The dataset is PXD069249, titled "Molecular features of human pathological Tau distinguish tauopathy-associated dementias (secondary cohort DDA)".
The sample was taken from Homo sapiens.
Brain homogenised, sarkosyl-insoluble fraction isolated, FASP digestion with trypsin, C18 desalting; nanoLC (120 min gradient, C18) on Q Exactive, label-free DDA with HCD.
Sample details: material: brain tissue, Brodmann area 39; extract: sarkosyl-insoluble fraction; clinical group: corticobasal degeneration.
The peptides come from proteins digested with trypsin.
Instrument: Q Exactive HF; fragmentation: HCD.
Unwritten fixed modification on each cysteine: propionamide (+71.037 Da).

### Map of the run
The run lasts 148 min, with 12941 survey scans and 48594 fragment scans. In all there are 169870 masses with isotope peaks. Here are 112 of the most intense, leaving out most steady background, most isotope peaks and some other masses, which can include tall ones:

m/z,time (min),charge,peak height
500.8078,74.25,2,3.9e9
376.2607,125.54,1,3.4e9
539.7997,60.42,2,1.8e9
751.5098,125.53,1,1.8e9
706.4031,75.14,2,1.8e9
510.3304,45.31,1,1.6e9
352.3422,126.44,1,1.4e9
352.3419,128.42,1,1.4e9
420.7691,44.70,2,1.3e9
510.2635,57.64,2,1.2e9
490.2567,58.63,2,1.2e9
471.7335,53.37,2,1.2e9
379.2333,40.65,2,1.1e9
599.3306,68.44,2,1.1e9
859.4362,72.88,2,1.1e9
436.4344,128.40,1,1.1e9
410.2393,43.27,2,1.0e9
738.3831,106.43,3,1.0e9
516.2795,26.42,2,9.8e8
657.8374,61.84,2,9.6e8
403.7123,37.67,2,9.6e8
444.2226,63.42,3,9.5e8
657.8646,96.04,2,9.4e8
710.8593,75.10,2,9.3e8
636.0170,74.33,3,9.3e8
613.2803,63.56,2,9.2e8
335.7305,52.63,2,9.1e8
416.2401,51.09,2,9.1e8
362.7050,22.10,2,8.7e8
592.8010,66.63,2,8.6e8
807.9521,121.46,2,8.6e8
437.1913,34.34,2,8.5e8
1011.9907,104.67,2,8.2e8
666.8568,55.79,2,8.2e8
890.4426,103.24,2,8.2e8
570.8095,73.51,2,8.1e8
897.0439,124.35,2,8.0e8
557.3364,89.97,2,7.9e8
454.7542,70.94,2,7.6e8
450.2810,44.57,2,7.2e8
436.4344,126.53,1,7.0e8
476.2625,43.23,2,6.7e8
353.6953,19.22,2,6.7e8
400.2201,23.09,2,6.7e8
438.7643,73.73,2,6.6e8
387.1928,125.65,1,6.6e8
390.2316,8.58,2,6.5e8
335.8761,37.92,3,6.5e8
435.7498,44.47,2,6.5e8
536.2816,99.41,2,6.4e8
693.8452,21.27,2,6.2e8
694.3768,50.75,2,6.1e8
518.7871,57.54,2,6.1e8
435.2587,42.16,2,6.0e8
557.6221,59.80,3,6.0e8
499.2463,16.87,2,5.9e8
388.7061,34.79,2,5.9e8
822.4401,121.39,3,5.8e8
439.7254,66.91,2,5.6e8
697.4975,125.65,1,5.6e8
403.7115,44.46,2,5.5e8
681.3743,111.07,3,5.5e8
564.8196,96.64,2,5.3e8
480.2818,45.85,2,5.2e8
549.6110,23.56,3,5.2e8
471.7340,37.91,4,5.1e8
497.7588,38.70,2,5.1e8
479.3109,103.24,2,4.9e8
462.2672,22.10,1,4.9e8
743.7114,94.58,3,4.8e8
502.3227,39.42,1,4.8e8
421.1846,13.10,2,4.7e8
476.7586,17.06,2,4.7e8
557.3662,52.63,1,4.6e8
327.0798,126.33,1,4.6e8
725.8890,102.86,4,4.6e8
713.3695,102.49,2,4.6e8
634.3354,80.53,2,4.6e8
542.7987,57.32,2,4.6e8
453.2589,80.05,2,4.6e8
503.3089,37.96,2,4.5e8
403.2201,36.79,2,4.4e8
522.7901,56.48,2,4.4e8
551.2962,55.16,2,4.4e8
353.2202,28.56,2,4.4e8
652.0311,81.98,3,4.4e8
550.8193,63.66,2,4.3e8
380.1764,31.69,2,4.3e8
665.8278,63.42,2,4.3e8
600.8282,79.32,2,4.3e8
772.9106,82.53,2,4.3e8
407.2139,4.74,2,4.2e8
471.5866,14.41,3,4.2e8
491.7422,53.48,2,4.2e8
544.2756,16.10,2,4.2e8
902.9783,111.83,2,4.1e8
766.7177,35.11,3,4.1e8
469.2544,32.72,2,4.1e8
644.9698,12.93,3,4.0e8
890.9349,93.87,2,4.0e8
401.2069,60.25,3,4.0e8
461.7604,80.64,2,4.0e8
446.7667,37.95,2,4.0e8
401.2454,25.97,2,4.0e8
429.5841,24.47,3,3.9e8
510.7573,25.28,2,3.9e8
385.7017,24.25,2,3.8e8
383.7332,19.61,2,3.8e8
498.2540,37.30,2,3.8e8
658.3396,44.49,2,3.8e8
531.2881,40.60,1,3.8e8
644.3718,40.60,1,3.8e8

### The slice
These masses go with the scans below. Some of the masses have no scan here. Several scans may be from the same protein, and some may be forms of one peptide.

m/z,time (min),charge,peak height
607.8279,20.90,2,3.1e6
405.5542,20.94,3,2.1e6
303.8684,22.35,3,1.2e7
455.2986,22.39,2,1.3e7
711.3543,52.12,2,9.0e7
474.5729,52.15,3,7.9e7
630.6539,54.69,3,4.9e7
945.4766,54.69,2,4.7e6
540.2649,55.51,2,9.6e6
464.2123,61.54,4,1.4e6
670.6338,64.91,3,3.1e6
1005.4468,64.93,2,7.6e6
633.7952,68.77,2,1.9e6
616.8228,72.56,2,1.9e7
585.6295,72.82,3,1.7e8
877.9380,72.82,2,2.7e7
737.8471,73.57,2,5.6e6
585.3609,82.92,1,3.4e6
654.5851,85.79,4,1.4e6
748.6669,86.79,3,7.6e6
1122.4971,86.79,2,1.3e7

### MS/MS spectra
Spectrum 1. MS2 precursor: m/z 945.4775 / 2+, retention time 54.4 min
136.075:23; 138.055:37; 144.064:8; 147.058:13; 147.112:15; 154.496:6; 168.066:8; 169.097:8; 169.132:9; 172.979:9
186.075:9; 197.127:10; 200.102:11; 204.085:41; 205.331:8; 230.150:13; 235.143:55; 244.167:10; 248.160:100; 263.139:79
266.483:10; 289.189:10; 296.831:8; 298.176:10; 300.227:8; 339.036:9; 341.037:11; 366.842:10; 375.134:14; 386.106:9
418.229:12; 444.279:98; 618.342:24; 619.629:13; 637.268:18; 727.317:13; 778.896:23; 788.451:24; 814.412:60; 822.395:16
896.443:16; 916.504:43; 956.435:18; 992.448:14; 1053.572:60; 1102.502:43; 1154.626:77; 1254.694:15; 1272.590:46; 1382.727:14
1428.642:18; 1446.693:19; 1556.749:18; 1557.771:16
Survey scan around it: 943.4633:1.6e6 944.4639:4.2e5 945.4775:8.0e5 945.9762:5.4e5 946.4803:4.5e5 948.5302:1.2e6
Proposed peptide: VYACEVTHQGLSSPVTK
Certainty: very strong
Protein: Immunoglobulin kappa light chain (P0DOX7) (or a close relative)
Fragment matches: 136.075 [immonium Y], 147.112 [y1], 169.132 [int PV-CO], 197.127 [int PV], 230.150 [y2-H2O], 235.143 [a2], 248.160 [y2], 263.139 [b2], 298.176 [int PVT], 375.134 [int ACE], 444.279 [y4], 618.342 [y6], 637.268 [b5], 778.896 [y14^2+], 788.451 [y8], 814.412 [y15^2+], 916.504 [y9], 956.435 [b8-H2O], 1053.572 [y10], 1102.502 [b9], 1154.626 [y11], 1272.590 [b11], 1382.727 [y13], 1428.642 [b13-H2O], 1446.693 [b13], 1556.749 [y14]

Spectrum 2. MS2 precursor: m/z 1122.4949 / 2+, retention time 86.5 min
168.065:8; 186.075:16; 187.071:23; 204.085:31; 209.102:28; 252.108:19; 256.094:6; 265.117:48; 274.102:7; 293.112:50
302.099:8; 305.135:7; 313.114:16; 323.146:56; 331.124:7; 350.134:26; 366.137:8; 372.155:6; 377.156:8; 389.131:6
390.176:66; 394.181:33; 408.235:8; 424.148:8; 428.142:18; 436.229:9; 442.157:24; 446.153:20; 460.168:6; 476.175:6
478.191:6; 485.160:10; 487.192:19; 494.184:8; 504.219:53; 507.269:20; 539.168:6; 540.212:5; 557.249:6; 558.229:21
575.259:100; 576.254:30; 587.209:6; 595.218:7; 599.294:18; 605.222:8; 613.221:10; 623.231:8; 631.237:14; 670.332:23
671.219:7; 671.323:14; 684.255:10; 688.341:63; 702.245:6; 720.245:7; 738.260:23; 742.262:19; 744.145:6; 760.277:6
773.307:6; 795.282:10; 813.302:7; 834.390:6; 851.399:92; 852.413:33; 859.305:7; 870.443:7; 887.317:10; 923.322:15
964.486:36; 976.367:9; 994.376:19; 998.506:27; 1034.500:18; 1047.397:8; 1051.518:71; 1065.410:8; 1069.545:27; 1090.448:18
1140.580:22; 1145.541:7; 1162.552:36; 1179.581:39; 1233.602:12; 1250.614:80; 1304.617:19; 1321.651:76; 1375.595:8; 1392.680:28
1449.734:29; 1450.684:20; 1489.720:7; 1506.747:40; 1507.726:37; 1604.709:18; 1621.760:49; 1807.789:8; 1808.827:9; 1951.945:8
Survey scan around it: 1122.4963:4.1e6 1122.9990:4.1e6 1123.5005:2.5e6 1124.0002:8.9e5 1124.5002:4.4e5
Proposed peptide: YEGSGEDGGAAAQSLYIANHAY
Certainty: very strong
Protein: Fructose-bisphosphate aldolase C (ALDOC, P09972)
Fragment matches: 187.071 [int EG], 209.102 [int HA], 252.108 [int NH], 256.094 [int EGS-H2O], 265.117 [a2], 274.102 [int EGS], 293.112 [b2], 302.099 [int GED], 323.146 [int ANH], 331.124 [int EGSG], 350.134 [b3], 389.131 [int SGED], 390.176 [y3], 394.181 [int ANHA], 436.229 [int IANH], 476.175 [b5-H2O], 487.192 [y4-NH3], 494.184 [b5], 504.219 [y4], 558.229 [y5-NH3], 575.259 [y5], 605.222 [b6-H2O], 623.231 [b6], 671.323 [y6-NH3], 688.341 [y6], 720.245 [b7-H2O], 738.260 [b7], 795.282 [b8], 851.399 [y7], 923.322 [b10], 964.486 [y8], 976.367 [b11-H2O], 994.376 [b11], 1034.500 [y9-NH3], 1047.397 [b12-H2O], 1051.518 [y9], 1065.410 [b12], 1162.552 [y10-NH3], 1179.581 [y10], 1233.602 [y11-NH3], 1250.614 [y11], 1304.617 [y12-NH3], 1321.651 [y12], 1392.680 [y13], 1489.720 [y15-NH3], 1506.747 [y15], 1604.709 [y16-NH3], 1621.760 [y16]

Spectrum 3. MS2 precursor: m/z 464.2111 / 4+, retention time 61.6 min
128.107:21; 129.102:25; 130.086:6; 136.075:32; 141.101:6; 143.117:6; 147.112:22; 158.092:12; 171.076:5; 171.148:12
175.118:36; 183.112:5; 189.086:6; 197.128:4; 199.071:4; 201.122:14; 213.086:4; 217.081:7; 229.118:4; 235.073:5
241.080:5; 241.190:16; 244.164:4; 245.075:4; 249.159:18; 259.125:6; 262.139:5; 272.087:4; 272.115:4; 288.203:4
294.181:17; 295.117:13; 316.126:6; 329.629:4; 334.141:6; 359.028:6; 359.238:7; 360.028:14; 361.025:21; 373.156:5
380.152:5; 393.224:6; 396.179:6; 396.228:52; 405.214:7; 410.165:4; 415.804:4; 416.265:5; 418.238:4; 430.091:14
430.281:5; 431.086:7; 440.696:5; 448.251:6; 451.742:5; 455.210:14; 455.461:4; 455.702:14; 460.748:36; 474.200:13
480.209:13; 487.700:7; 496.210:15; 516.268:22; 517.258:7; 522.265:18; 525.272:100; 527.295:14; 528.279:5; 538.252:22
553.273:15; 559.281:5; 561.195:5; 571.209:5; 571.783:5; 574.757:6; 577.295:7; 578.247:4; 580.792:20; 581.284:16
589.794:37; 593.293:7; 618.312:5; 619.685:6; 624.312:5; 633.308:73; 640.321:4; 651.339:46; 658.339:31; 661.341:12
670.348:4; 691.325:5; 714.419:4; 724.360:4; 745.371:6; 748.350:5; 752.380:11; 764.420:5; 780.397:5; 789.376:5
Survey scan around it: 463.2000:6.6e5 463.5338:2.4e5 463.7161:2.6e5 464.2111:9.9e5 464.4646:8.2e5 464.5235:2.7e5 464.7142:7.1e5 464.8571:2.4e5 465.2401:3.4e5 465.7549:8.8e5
Proposed peptide: M[+15.9949]KD[-18.0106]TDSEEEIREAFR
Certainty: weak
Other possibilities: M[+15.9949]KDTD[-18.0106]SEEEIREAFR - very weak; M[+15.9949]KDT[-18.0106]DSEEEIREAFR - very weak
Too few site-determining ions to place the modification firmly.
Protein: Calmodulin-1 (CALM1, P0DP23)
Fragment matches (top candidate): 158.092 [y1-NH3], 171.076 [int D[-18.0106]T-CO], 175.118 [y1], 189.086 [int TD-CO], 199.071 [int D[-18.0106]T], 217.081 [int TD], 295.117 [b5^2+], 329.629 [b6-H2O^2+], 373.156 [b3], 393.224 [y3], 396.228 [y6^2+], 451.742 [y7-H2O^2+], 460.748 [y7^2+], 474.200 [b4], 516.268 [y8-H2O^2+], 522.265 [y4], 525.272 [y8^2+], 528.279 [int EEIR], 580.792 [y9-H2O^2+], 581.284 [y9-NH3^2+], 589.794 [y9^2+], 633.308 [y10^2+], 661.341 [y5-NH3]

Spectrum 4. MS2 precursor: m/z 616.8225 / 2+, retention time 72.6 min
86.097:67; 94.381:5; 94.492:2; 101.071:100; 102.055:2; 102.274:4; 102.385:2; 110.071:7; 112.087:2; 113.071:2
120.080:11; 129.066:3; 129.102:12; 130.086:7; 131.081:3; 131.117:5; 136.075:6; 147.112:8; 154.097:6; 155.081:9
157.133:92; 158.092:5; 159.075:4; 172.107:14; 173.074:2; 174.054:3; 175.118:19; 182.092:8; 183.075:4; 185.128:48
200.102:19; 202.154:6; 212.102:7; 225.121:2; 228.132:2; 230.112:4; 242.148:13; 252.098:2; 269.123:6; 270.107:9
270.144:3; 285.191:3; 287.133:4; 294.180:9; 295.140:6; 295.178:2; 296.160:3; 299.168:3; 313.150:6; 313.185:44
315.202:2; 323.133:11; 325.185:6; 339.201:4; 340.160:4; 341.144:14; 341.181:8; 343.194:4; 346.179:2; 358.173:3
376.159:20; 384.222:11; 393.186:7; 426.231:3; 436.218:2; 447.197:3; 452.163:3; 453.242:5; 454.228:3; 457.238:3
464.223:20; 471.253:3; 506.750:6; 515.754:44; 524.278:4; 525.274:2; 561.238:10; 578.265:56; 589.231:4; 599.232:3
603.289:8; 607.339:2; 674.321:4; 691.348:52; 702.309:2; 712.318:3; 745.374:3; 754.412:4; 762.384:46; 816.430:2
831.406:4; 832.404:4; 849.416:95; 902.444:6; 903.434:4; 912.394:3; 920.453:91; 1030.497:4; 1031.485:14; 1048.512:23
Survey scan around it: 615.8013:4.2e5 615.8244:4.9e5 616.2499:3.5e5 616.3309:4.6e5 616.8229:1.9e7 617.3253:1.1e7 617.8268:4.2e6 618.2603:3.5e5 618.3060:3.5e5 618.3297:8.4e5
Proposed peptide: ALQASALNAW[+31.9898]R
Certainty: strong
Protein: Fructose-bisphosphate aldolase C (ALDOC, P09972)
Fragment matches: 86.097 [immonium L/I], 101.071 [immonium Q], 112.087 [immonium R-NH3], 131.081 [int AS-CO], 157.133 [a2], 158.092 [y1-NH3], 159.075 [int AS], 172.107 [int QA-CO], 175.118 [y1], 185.128 [b2], 200.102 [int QA], 212.102 [int ASA-H2O], 228.132 [int LN], 230.112 [int ASA], 242.148 [int LQ], 269.123 [int QAS-H2O], 285.191 [a3], 287.133 [int QAS], 295.178 [b3-H2O], 296.160 [b3-NH3], 299.168 [int ALN], 313.185 [b3], 343.194 [int ASAL], 346.179 [y5^2+], 358.173 [int QASA], 376.159 [y2-NH3], 384.222 [b4], 393.186 [y2], 447.197 [y3-NH3], 453.242 [b5-H2O], 454.228 [b5-NH3], 464.223 [y3], 471.253 [b5], 515.754 [y9-H2O^2+], 524.278 [b6-H2O], 561.238 [y4-NH3], 578.265 [y4], 674.321 [y5-NH3], 691.348 [y5], 762.384 [y6], 831.406 [y7-H2O], 849.416 [y7], 902.444 [y8-H2O], 903.434 [y8-NH3], 920.453 [y8], 1030.497 [y9-H2O], 1031.485 [y9-NH3], 1048.512 [y9]

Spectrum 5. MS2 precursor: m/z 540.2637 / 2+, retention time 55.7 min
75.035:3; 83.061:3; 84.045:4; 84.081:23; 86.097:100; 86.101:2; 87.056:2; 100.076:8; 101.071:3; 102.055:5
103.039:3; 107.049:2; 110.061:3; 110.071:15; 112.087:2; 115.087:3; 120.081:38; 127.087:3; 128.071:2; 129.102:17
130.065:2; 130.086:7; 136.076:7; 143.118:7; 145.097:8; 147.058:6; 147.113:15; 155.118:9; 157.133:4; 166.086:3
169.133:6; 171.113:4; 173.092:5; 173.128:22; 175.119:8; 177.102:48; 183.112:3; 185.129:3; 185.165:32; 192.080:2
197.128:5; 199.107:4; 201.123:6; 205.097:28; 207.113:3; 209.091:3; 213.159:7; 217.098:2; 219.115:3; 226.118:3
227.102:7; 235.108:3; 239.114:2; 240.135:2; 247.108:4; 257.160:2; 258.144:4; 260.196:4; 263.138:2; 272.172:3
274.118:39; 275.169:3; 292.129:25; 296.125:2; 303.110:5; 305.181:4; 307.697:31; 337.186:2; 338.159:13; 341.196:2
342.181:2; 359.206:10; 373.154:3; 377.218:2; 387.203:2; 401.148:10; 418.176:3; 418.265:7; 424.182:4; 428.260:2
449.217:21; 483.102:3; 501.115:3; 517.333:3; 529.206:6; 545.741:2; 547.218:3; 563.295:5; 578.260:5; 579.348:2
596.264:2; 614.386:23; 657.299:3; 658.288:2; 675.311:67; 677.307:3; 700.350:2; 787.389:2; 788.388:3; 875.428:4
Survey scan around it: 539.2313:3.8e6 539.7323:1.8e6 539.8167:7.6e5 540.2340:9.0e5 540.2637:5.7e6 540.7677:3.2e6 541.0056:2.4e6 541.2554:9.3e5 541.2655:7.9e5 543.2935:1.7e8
Proposed peptide: GFSIPECQK
Certainty: very strong
Protein: Citrate synthase, mitochondrial (CS, O75390)
Fragment matches: 84.045 [immonium E-H2O], 84.081 [immonium K-NH3], 86.097 [immonium L/I], 101.071 [immonium Q], 102.055 [immonium E], 120.081 [immonium F], 129.102 [y1-H2O], 130.086 [y1-NH3], 147.113 [y1], 173.128 [int SI-CO], 177.102 [a2], 183.112 [int SI-H2O], 199.107 [int PE-CO], 201.123 [int SI], 205.097 [b2], 207.113 [int FS-CO], 209.091 [int PE-H2O], 217.098 [int FS-H2O], 227.102 [int PE], 235.108 [int FS], 257.160 [y2-H2O], 258.144 [y2-NH3], 274.118 [b3-H2O], 275.169 [y2], 292.129 [b3], 303.110 [int CQ], 338.159 [y5^2+], 387.203 [b4-H2O], 401.148 [int PEC], 449.217 [y3], 529.206 [int PECQ], 578.260 [y4], 657.299 [y5-H2O], 658.288 [y5-NH3], 675.311 [y5], 788.388 [y6], 875.428 [y7]

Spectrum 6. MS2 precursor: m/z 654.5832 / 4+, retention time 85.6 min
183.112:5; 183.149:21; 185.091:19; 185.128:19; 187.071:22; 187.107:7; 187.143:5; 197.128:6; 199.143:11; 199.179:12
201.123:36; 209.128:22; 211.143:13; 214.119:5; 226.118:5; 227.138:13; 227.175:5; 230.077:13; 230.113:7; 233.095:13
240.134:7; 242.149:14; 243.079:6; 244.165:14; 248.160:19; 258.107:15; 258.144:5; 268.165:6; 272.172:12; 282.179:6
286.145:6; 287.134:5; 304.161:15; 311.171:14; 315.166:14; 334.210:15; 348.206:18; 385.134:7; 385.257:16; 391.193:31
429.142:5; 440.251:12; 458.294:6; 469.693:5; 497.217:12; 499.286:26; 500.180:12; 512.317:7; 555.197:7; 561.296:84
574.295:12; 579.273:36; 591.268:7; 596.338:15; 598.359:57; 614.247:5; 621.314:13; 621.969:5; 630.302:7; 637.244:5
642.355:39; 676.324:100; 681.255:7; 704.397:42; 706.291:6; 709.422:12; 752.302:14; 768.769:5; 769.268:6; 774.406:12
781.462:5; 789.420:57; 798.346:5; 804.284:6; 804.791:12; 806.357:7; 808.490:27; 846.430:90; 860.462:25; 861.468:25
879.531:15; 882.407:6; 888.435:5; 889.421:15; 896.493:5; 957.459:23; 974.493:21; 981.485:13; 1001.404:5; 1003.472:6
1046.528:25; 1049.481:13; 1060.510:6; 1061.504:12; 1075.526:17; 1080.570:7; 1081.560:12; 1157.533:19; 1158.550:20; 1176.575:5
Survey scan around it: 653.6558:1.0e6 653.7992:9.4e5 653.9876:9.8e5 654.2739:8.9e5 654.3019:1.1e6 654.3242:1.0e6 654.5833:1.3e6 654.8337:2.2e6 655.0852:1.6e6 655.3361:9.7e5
Proposed peptide: VDKGVVPLAGTDGETTTQGLDGLSER
Certainty: very strong
Protein: Fructose-bisphosphate aldolase C (ALDOC, P09972)
Fragment matches: 187.107 [a2], 230.113 [int AGT], 240.134 [int GLS-H2O], 242.149 [int LAG], 258.144 [int GLS], 282.179 [int PLA], 287.134 [y2-NH3], 304.161 [y2], 348.206 [b7^2+], 391.193 [y3], 440.251 [int PLAGT], 499.286 [b5], 561.296 [y5], 598.359 [b6], 676.324 [y6], 789.420 [y7], 808.490 [b8], 846.430 [y8], 879.531 [b9], 957.459 [y9-NH3], 974.493 [y9], 1075.526 [y10], 1176.575 [y11]

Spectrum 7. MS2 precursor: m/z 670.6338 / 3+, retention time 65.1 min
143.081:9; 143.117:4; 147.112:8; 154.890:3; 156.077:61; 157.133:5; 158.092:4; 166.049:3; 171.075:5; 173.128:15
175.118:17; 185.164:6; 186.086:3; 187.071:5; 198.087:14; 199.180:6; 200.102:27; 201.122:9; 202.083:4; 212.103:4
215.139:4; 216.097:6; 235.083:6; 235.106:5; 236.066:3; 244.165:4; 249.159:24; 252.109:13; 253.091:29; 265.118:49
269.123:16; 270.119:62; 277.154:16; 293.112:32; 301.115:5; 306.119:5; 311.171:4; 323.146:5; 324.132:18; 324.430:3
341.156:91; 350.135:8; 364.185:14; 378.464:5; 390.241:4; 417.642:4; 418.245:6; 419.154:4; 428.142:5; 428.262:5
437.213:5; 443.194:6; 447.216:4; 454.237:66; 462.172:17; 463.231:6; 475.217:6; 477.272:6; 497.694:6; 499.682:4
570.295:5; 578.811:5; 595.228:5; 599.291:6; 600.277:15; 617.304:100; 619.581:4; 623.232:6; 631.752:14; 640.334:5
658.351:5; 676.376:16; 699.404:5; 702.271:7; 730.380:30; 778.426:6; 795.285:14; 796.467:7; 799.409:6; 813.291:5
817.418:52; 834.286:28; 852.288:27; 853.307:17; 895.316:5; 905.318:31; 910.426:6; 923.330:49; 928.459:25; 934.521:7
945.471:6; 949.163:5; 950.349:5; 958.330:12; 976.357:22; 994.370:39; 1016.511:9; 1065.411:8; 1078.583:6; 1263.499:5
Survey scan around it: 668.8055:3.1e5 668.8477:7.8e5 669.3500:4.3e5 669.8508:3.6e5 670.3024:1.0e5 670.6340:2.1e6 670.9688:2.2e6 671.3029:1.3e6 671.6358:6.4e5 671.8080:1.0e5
Compared with scan 2, this peptide measures about 234.10 Da lighter. The peaks in common include scan 2's b2, b3, b6, b8, b10, b11 and b12. Moved by the same mass: that scan's y3 to 156.077 (y1 here), y4 to 270.119 (y2 here), y5 to 341.156 (y3 here), y6 to 454.237 (y4 here), y7 to 617.304 (y5 here).
Proposed peptide: YEGSGEDGGAAAQSLYIANH
Certainty: very strong
Protein: Fructose-bisphosphate aldolase C (ALDOC, P09972)
Fragment matches: 143.081 [int AA], 156.077 [y1], 158.092 [int AN-CO], 173.128 [int SL-CO], 186.086 [int AN], 187.071 [int EG], 198.087 [int QS-H2O], 200.102 [int AQ], 201.122 [int SL], 202.083 [int GSG], 216.097 [int QS], 249.159 [int LY-CO], 252.109 [y2-H2O], 253.091 [y2-NH3], 265.118 [a2], 270.119 [y2], 277.154 [int LY], 293.112 [b2], 301.115 [int DGGA], 323.146 [y3-H2O], 324.132 [y3-NH3], 341.156 [y3], 350.135 [b3], 364.185 [int SLY], 419.154 [b4-H2O], 437.213 [y4-NH3], 454.237 [y4], 477.272 [int SLYI], 600.277 [y5-NH3], 617.304 [y5], 623.232 [b6], 730.380 [y6], 795.285 [b8], 799.409 [y7-H2O], 817.418 [y7], 834.286 [b9-H2O], 852.288 [b9], 905.318 [b10-H2O], 923.330 [b10], 928.459 [y8-NH3], 945.471 [y8], 976.357 [b11-H2O], 994.370 [b11], 1016.511 [y9], 1065.411 [b12], 1263.499 [b14-NH3]

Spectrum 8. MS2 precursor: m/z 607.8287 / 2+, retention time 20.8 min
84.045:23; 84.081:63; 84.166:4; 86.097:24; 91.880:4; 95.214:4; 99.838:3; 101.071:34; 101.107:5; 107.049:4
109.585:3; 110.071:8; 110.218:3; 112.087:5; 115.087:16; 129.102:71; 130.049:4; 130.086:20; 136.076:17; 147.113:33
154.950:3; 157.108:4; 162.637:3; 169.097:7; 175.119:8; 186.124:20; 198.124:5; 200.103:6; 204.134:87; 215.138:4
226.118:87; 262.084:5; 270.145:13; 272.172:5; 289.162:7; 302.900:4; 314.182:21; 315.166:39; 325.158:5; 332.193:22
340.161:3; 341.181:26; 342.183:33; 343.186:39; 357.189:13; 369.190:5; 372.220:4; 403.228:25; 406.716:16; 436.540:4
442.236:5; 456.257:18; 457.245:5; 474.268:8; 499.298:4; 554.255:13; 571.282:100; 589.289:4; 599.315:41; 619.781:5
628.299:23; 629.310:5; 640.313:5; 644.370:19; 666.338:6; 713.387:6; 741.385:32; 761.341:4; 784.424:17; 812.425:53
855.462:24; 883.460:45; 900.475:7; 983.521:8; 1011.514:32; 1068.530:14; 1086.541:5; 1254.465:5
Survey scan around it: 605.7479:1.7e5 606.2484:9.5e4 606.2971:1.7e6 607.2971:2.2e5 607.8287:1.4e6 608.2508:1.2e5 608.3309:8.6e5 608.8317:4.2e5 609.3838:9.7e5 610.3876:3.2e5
Proposed peptide: RAEVN[+0.9840]GLAAQGK
Certainty: very strong
Protein: Fructose-bisphosphate aldolase C (ALDOC, P09972)
Fragment matches: 84.045 [immonium E-H2O], 84.081 [immonium K-NH3], 86.097 [immonium L/I], 101.071 [immonium Q], 101.107 [immonium K], 112.087 [immonium R-NH3], 129.102 [y1-H2O], 130.086 [y1-NH3], 147.113 [y1], 186.124 [y2-H2O], 200.103 [int AQ], 204.134 [y2], 314.182 [y7-NH3^2+], 315.166 [y3-NH3], 332.193 [y3], 340.161 [b3-NH3], 357.189 [b3], 403.228 [y4], 406.716 [b8^2+], 442.236 [b9^2+], 456.257 [b4], 457.245 [y5-NH3], 474.268 [y5], 554.255 [b5-NH3], 571.282 [b5], 599.315 [precursor-NH3^2+], 628.299 [b6], 644.370 [y7], 713.387 [a7], 741.385 [b7], 784.424 [a8], 812.425 [b8], 855.462 [a9], 883.460 [b9], 983.521 [a10], 1011.514 [b10], 1068.530 [b11]

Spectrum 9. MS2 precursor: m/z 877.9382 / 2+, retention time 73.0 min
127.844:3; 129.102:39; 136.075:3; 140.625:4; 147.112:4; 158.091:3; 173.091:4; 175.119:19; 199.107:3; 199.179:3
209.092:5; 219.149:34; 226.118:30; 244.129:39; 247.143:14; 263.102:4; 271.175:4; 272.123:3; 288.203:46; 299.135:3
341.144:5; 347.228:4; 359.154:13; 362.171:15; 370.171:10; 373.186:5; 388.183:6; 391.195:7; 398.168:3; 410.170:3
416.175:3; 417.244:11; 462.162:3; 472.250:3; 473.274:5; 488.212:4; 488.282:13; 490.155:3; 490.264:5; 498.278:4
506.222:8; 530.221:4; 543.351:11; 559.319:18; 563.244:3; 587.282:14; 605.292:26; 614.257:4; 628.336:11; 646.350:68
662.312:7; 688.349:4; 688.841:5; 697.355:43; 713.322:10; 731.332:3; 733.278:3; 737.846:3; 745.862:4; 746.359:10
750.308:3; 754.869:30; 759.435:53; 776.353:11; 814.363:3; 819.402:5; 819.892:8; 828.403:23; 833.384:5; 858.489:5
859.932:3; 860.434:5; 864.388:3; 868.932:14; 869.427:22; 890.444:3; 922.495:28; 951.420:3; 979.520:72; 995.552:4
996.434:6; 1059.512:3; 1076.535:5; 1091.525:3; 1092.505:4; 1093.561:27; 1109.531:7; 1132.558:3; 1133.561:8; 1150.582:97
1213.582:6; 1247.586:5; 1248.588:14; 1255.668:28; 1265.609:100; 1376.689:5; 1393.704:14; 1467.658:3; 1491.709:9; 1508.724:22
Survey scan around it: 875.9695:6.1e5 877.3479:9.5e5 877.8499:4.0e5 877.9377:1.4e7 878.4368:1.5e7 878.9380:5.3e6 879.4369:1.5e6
Proposed peptide: VFDKDGNGYISAAELR
Certainty: very strong
Protein: Calmodulin-1 (CALM1, P0DP23)
Fragment matches: 136.075 [immonium Y], 158.091 [y1-NH3], 175.119 [y1], 219.149 [a2], 244.129 [int DK], 247.143 [b2], 263.102 [int FD], 271.175 [y2-NH3], 272.123 [int AAE], 288.203 [y2], 359.154 [int DKD], 362.171 [b3], 391.195 [int FDK], 416.175 [int DKDG], 417.244 [y3], 472.250 [b4-H2O], 488.282 [y4], 490.264 [b4], 506.222 [int FDKD], 559.319 [y5], 587.282 [b5-H2O], 605.292 [b5], 628.336 [y6-H2O], 646.350 [y6], 662.312 [b6], 688.349 [y13-H2O^2+], 688.841 [y13-NH3^2+], 697.355 [y13^2+], 745.862 [y14-H2O^2+], 746.359 [y14-NH3^2+], 754.869 [y14^2+], 759.435 [y7], 776.353 [b7], 819.402 [y15-H2O^2+], 819.892 [y15-NH3^2+], 828.403 [y15^2+], 833.384 [b8], 868.932 [precursor-H2O^2+], 869.427 [precursor-NH3^2+], 922.495 [y8], 979.520 [y9], 996.434 [b9], 1076.535 [y10-NH3], 1092.505 [b10-NH3], 1093.561 [y10], 1109.531 [b10], 1133.561 [y11-NH3], 1150.582 [y11], 1248.588 [y12-NH3], 1265.609 [y12], 1393.704 [y13], 1491.709 [y14-NH3], 1508.724 [y14]

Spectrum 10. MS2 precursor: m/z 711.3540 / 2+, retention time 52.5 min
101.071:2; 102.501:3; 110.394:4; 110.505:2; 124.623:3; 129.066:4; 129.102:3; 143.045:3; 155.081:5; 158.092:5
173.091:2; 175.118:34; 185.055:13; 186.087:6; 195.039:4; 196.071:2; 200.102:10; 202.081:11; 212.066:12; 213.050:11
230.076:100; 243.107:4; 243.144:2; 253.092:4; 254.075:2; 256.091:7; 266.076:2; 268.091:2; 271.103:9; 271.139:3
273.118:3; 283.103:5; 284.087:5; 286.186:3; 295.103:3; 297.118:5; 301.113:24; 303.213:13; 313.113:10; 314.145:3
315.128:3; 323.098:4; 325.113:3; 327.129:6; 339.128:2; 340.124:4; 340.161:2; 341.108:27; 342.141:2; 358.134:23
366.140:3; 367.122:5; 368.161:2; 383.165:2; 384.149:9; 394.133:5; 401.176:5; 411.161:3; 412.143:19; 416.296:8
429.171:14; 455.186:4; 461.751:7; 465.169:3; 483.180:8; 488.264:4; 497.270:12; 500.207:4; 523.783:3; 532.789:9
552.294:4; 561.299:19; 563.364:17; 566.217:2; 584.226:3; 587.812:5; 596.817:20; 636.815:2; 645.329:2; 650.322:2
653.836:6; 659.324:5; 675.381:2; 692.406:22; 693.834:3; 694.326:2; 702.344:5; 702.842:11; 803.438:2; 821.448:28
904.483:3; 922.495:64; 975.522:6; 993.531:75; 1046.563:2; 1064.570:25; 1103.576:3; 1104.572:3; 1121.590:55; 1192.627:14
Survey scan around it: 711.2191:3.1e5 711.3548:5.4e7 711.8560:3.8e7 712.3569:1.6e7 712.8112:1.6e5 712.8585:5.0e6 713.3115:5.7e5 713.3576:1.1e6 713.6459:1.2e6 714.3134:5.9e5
Proposed peptide: DNAGAATEEFIKR
Certainty: very strong
Protein: Fructose-bisphosphate aldolase C (ALDOC, P09972)
Fragment matches: 101.071 [int AG-CO], 129.066 [int AG], 155.081 [int AT-H2O], 158.092 [y1-NH3], 173.091 [int AT], 175.118 [y1], 186.087 [int NA], 200.102 [int AGA], 202.081 [a2], 212.066 [b2-H2O], 213.050 [b2-NH3], 230.076 [b2], 243.107 [int NAG], 271.139 [int AGAA], 273.118 [a3], 283.103 [b3-H2O], 284.087 [b3-NH3], 286.186 [y2-NH3], 301.113 [b3], 303.213 [y2], 314.145 [int NAGA], 340.124 [b4-H2O], 341.108 [b4-NH3], 358.134 [b4], 401.176 [a5], 411.161 [b5-H2O], 412.143 [b5-NH3], 416.296 [y3], 429.171 [b5], 461.751 [y7^2+], 483.180 [b6-NH3], 488.264 [y8-H2O^2+], 497.270 [y8^2+], 500.207 [b6], 523.783 [y9-H2O^2+], 532.789 [y9^2+], 552.294 [y10-H2O^2+], 561.299 [y10^2+], 563.364 [y4], 584.226 [b7-NH3], 587.812 [y11-H2O^2+], 596.817 [y11^2+], 645.329 [y12-NH3^2+], 653.836 [y12^2+], 675.381 [y5-NH3], 692.406 [y5], 702.344 [precursor-H2O^2+], 702.842 [precursor-NH3^2+], 803.438 [y6-H2O], 821.448 [y6], 904.483 [y7-H2O], 922.495 [y7], 975.522 [y8-H2O], 993.531 [y8], 1046.563 [y9-H2O], 1064.570 [y9], 1103.576 [y10-H2O], 1104.572 [y10-NH3], 1121.590 [y10], 1192.627 [y11]

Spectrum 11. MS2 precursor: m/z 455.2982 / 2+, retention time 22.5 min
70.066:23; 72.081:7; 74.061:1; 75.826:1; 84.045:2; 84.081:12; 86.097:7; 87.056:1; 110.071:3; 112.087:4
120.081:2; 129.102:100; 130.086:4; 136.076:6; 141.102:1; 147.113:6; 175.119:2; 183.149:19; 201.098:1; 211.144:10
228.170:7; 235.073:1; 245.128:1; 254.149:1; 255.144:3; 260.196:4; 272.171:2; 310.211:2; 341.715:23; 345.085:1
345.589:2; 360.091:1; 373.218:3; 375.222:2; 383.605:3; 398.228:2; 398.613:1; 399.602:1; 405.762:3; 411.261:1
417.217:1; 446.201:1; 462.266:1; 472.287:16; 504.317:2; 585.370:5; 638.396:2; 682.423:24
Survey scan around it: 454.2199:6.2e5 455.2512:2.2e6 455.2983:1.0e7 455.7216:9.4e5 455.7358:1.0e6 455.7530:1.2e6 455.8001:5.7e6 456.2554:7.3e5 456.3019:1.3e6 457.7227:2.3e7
Proposed peptide: VKPIVTPR
Certainty: very strong
Protein: Guanine deaminase (GDA, Q9Y2T3)
Fragment matches: 70.066 [immonium P], 72.081 [immonium V], 74.061 [immonium T], 84.081 [immonium K-NH3], 86.097 [immonium L/I], 112.087 [immonium R-NH3], 175.119 [y1], 211.144 [b2-NH3], 228.170 [b2], 255.144 [y2-NH3], 272.171 [y2], 310.211 [int PIV], 341.715 [y6^2+], 373.218 [y3], 405.762 [y7^2+], 411.261 [int PIVT], 472.287 [y4], 585.370 [y5], 682.423 [y6]

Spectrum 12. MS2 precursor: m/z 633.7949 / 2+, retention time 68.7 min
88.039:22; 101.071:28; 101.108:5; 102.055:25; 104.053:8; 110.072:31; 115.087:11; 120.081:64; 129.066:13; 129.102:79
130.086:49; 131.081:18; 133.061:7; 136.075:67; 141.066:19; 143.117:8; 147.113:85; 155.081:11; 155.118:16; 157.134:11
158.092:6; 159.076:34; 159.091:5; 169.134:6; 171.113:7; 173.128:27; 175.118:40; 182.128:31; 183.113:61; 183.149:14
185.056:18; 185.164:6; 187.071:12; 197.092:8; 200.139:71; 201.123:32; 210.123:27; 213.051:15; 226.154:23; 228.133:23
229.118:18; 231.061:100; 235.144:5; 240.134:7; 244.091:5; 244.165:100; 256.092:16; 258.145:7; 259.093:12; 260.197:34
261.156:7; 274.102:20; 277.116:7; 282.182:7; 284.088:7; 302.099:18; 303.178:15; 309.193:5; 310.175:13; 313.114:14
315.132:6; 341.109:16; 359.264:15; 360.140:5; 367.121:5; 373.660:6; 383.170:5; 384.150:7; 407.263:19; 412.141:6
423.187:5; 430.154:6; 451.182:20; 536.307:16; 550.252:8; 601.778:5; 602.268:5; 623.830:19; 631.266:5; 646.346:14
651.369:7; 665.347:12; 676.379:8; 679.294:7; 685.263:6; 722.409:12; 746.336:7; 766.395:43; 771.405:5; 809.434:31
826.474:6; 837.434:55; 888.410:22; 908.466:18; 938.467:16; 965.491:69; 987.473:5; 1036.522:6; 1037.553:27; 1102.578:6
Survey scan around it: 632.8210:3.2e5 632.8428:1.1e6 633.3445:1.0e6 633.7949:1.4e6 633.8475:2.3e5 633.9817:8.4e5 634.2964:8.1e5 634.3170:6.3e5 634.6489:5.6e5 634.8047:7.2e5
Proposed peptide: DN[+0.9840]AGAATEEFIK
Certainty: very strong
Protein: Fructose-bisphosphate aldolase C (ALDOC, P09972)
Fragment matches: 88.039 [a1], 101.108 [immonium K], 102.055 [immonium E], 120.081 [immonium F], 129.102 [y1-H2O], 130.086 [y1-NH3], 147.113 [y1], 213.051 [b2-H2O], 231.061 [b2], 244.091 [int N[+0.9840]AG], 260.197 [y2], 274.102 [a3], 284.088 [b3-H2O], 302.099 [b3], 315.132 [int N[+0.9840]AGA], 341.109 [b4-H2O], 360.140 [int TEE], 407.263 [y3], 412.141 [b5-H2O], 430.154 [b5], 536.307 [y4], 665.347 [y5], 766.395 [y6], 837.434 [y7], 908.466 [y8], 965.491 [y9], 1036.522 [y10]

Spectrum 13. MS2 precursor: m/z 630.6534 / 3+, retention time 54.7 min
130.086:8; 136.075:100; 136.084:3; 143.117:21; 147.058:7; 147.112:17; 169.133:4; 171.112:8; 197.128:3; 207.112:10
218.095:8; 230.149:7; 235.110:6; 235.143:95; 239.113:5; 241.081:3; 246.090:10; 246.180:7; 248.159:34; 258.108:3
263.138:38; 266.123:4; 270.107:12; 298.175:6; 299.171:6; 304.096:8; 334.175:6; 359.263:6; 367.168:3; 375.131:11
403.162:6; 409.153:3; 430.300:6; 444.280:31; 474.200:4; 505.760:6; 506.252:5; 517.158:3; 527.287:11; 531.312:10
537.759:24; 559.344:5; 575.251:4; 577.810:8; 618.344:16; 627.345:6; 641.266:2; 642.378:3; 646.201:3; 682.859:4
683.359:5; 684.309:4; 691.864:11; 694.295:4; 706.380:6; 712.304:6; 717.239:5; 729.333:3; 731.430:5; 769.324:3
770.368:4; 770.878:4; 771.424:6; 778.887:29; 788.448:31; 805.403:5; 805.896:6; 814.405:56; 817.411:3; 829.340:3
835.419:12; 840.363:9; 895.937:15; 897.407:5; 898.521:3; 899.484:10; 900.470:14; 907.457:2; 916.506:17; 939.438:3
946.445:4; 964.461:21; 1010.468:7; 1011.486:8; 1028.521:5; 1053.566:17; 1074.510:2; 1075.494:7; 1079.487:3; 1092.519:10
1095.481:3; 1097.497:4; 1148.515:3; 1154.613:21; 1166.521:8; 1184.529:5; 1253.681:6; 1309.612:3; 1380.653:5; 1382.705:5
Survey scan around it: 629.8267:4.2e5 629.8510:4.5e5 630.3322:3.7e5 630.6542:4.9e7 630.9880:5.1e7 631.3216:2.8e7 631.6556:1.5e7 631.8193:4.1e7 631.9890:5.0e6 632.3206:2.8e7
Same neutral mass as scan 1, in a different charge state and at about the same time. Shared peaks include that scan's y4, y6, y8, y9, y10, y11, y14^2+ and y15^2+.
Proposed peptide: VYACEVTHQGLSSPVTK
Certainty: very strong
Protein: Immunoglobulin kappa light chain (P0DOX7) (or a close relative)
Fragment matches: 130.086 [y1-NH3], 136.075 [immonium Y], 143.117 [int GL-CO], 147.112 [y1], 169.133 [int PV-CO], 171.112 [int GL], 197.128 [int PV], 218.095 [int AC-CO], 230.149 [y2-H2O], 235.143 [a2], 239.113 [int TH], 246.090 [int AC], 248.159 [y2], 263.138 [b2], 266.123 [int HQ], 298.175 [int PVT], 299.171 [int QGL], 304.096 [int CE], 334.175 [b3], 375.131 [int ACE], 403.162 [int CEV], 409.153 [int YAC], 444.280 [y4], 474.200 [int ACEV], 527.287 [y10^2+], 531.312 [y5], 577.810 [y11^2+], 618.344 [y6], 627.345 [y12^2+], 682.859 [y13-H2O^2+], 683.359 [y13-H2O^2+ isotope], 691.864 [y13^2+], 731.430 [y7], 770.368 [y14-NH3^2+], 771.424 [y8-NH3], 778.887 [y14^2+], 788.448 [y8], 805.403 [y15-H2O^2+], 805.896 [y15-NH3^2+], 814.405 [y15^2+], 895.937 [y16^2+], 899.484 [y9-NH3], 916.506 [y9], 1053.566 [y10], 1154.613 [y11], 1253.681 [y12]

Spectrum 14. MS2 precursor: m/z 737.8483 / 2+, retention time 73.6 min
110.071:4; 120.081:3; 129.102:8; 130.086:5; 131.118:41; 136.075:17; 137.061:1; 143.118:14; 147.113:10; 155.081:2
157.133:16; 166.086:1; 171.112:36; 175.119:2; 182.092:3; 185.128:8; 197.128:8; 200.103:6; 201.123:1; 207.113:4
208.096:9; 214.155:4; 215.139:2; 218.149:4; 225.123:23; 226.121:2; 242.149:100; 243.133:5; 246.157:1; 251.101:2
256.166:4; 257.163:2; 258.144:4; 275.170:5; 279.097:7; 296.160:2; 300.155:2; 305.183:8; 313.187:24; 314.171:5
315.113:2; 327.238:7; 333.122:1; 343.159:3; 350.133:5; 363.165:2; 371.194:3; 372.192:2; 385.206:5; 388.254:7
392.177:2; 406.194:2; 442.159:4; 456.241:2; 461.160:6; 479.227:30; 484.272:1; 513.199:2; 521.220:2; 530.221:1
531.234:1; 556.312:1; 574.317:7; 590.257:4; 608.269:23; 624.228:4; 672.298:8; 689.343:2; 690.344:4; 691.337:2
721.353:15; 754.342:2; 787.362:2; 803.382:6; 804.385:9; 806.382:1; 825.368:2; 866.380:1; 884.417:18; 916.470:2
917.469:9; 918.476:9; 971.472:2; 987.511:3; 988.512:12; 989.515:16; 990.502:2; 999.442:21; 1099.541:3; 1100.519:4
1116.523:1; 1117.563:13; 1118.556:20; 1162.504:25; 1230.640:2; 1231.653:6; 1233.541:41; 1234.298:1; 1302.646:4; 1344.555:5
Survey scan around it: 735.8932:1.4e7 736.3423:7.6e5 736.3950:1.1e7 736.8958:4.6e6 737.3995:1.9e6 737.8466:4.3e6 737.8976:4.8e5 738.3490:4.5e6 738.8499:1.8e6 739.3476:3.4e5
Proposed peptide: IQAYDYLECSAK
Certainty: very strong
Protein: Rho-related GTP-binding protein RhoB (RHOB, P62745)
Fragment matches: 129.102 [y1-H2O], 130.086 [y1-NH3], 136.075 [immonium Y], 147.113 [y1], 200.103 [int QA], 201.123 [y2-NH3], 214.155 [a2], 215.139 [int LE-CO], 218.149 [y2], 225.123 [b2-NH3], 242.149 [b2], 243.133 [int LE], 251.101 [int YD-CO], 279.097 [int YD], 296.160 [b3-NH3], 305.183 [y3], 313.187 [b3], 315.113 [int CSA-H2O], 333.122 [int CSA], 350.133 [int AYD], 363.165 [int QAY], 406.194 [int YLE], 442.159 [int YDY], 479.227 [y4], 513.199 [int AYDY], 521.220 [int DYLE], 590.257 [y5-H2O], 608.269 [y5], 672.298 [y11-H2O^2+], 721.353 [y6], 754.342 [b6], 884.417 [y7], 999.442 [y8], 1162.504 [y9], 1233.541 [y10]

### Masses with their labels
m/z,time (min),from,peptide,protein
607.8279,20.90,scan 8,RAEVN[+0.9840]GLAAQGK,ALDOC
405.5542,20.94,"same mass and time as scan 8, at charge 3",RAEVN[+0.9840]GLAAQGK,ALDOC
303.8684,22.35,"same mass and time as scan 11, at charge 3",VKPIVTPR,GDA
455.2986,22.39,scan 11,VKPIVTPR,GDA
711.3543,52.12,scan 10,DNAGAATEEFIKR,ALDOC
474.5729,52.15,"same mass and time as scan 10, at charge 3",DNAGAATEEFIKR,ALDOC
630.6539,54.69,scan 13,VYACEVTHQGLSSPVTK,Immunoglobulin kappa light chain (P0DOX7) (or a close relative)
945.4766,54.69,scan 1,VYACEVTHQGLSSPVTK,Immunoglobulin kappa light chain (P0DOX7) (or a close relative)
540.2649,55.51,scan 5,GFSIPECQK,CS
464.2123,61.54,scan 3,M[+15.9949]KD[-18.0106]TDSEEEIREAFR (site uncertain),CALM1
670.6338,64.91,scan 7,YEGSGEDGGAAAQSLYIANH,ALDOC
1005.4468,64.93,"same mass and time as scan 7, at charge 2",YEGSGEDGGAAAQSLYIANH,ALDOC
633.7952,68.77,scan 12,DN[+0.9840]AGAATEEFIK,ALDOC
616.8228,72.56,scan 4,ALQASALNAW[+31.9898]R,ALDOC
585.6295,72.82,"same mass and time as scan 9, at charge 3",VFDKDGNGYISAAELR,CALM1
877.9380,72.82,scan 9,VFDKDGNGYISAAELR,CALM1
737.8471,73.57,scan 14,IQAYDYLECSAK,RHOB
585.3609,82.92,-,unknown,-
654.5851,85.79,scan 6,VDKGVVPLAGTDGETTTQGLDGLSER,ALDOC
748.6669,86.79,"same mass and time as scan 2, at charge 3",YEGSGEDGGAAAQSLYIANHAY,ALDOC
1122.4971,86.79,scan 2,YEGSGEDGGAAAQSLYIANHAY,ALDOC

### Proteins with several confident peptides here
- Scans 2, 4, 6, 7, 8, 10 and 12: 7 peptides of Fructose-bisphosphate aldolase C (ALDOC, P09972). These scans cover residues 109-134, 305-315 and 319-364 of its 364 residues.
- Scans 3 and 9: 2 peptides of Calmodulin-1 (CALM1, P0DP23). These scans cover residues 77-107 of its 149 residues.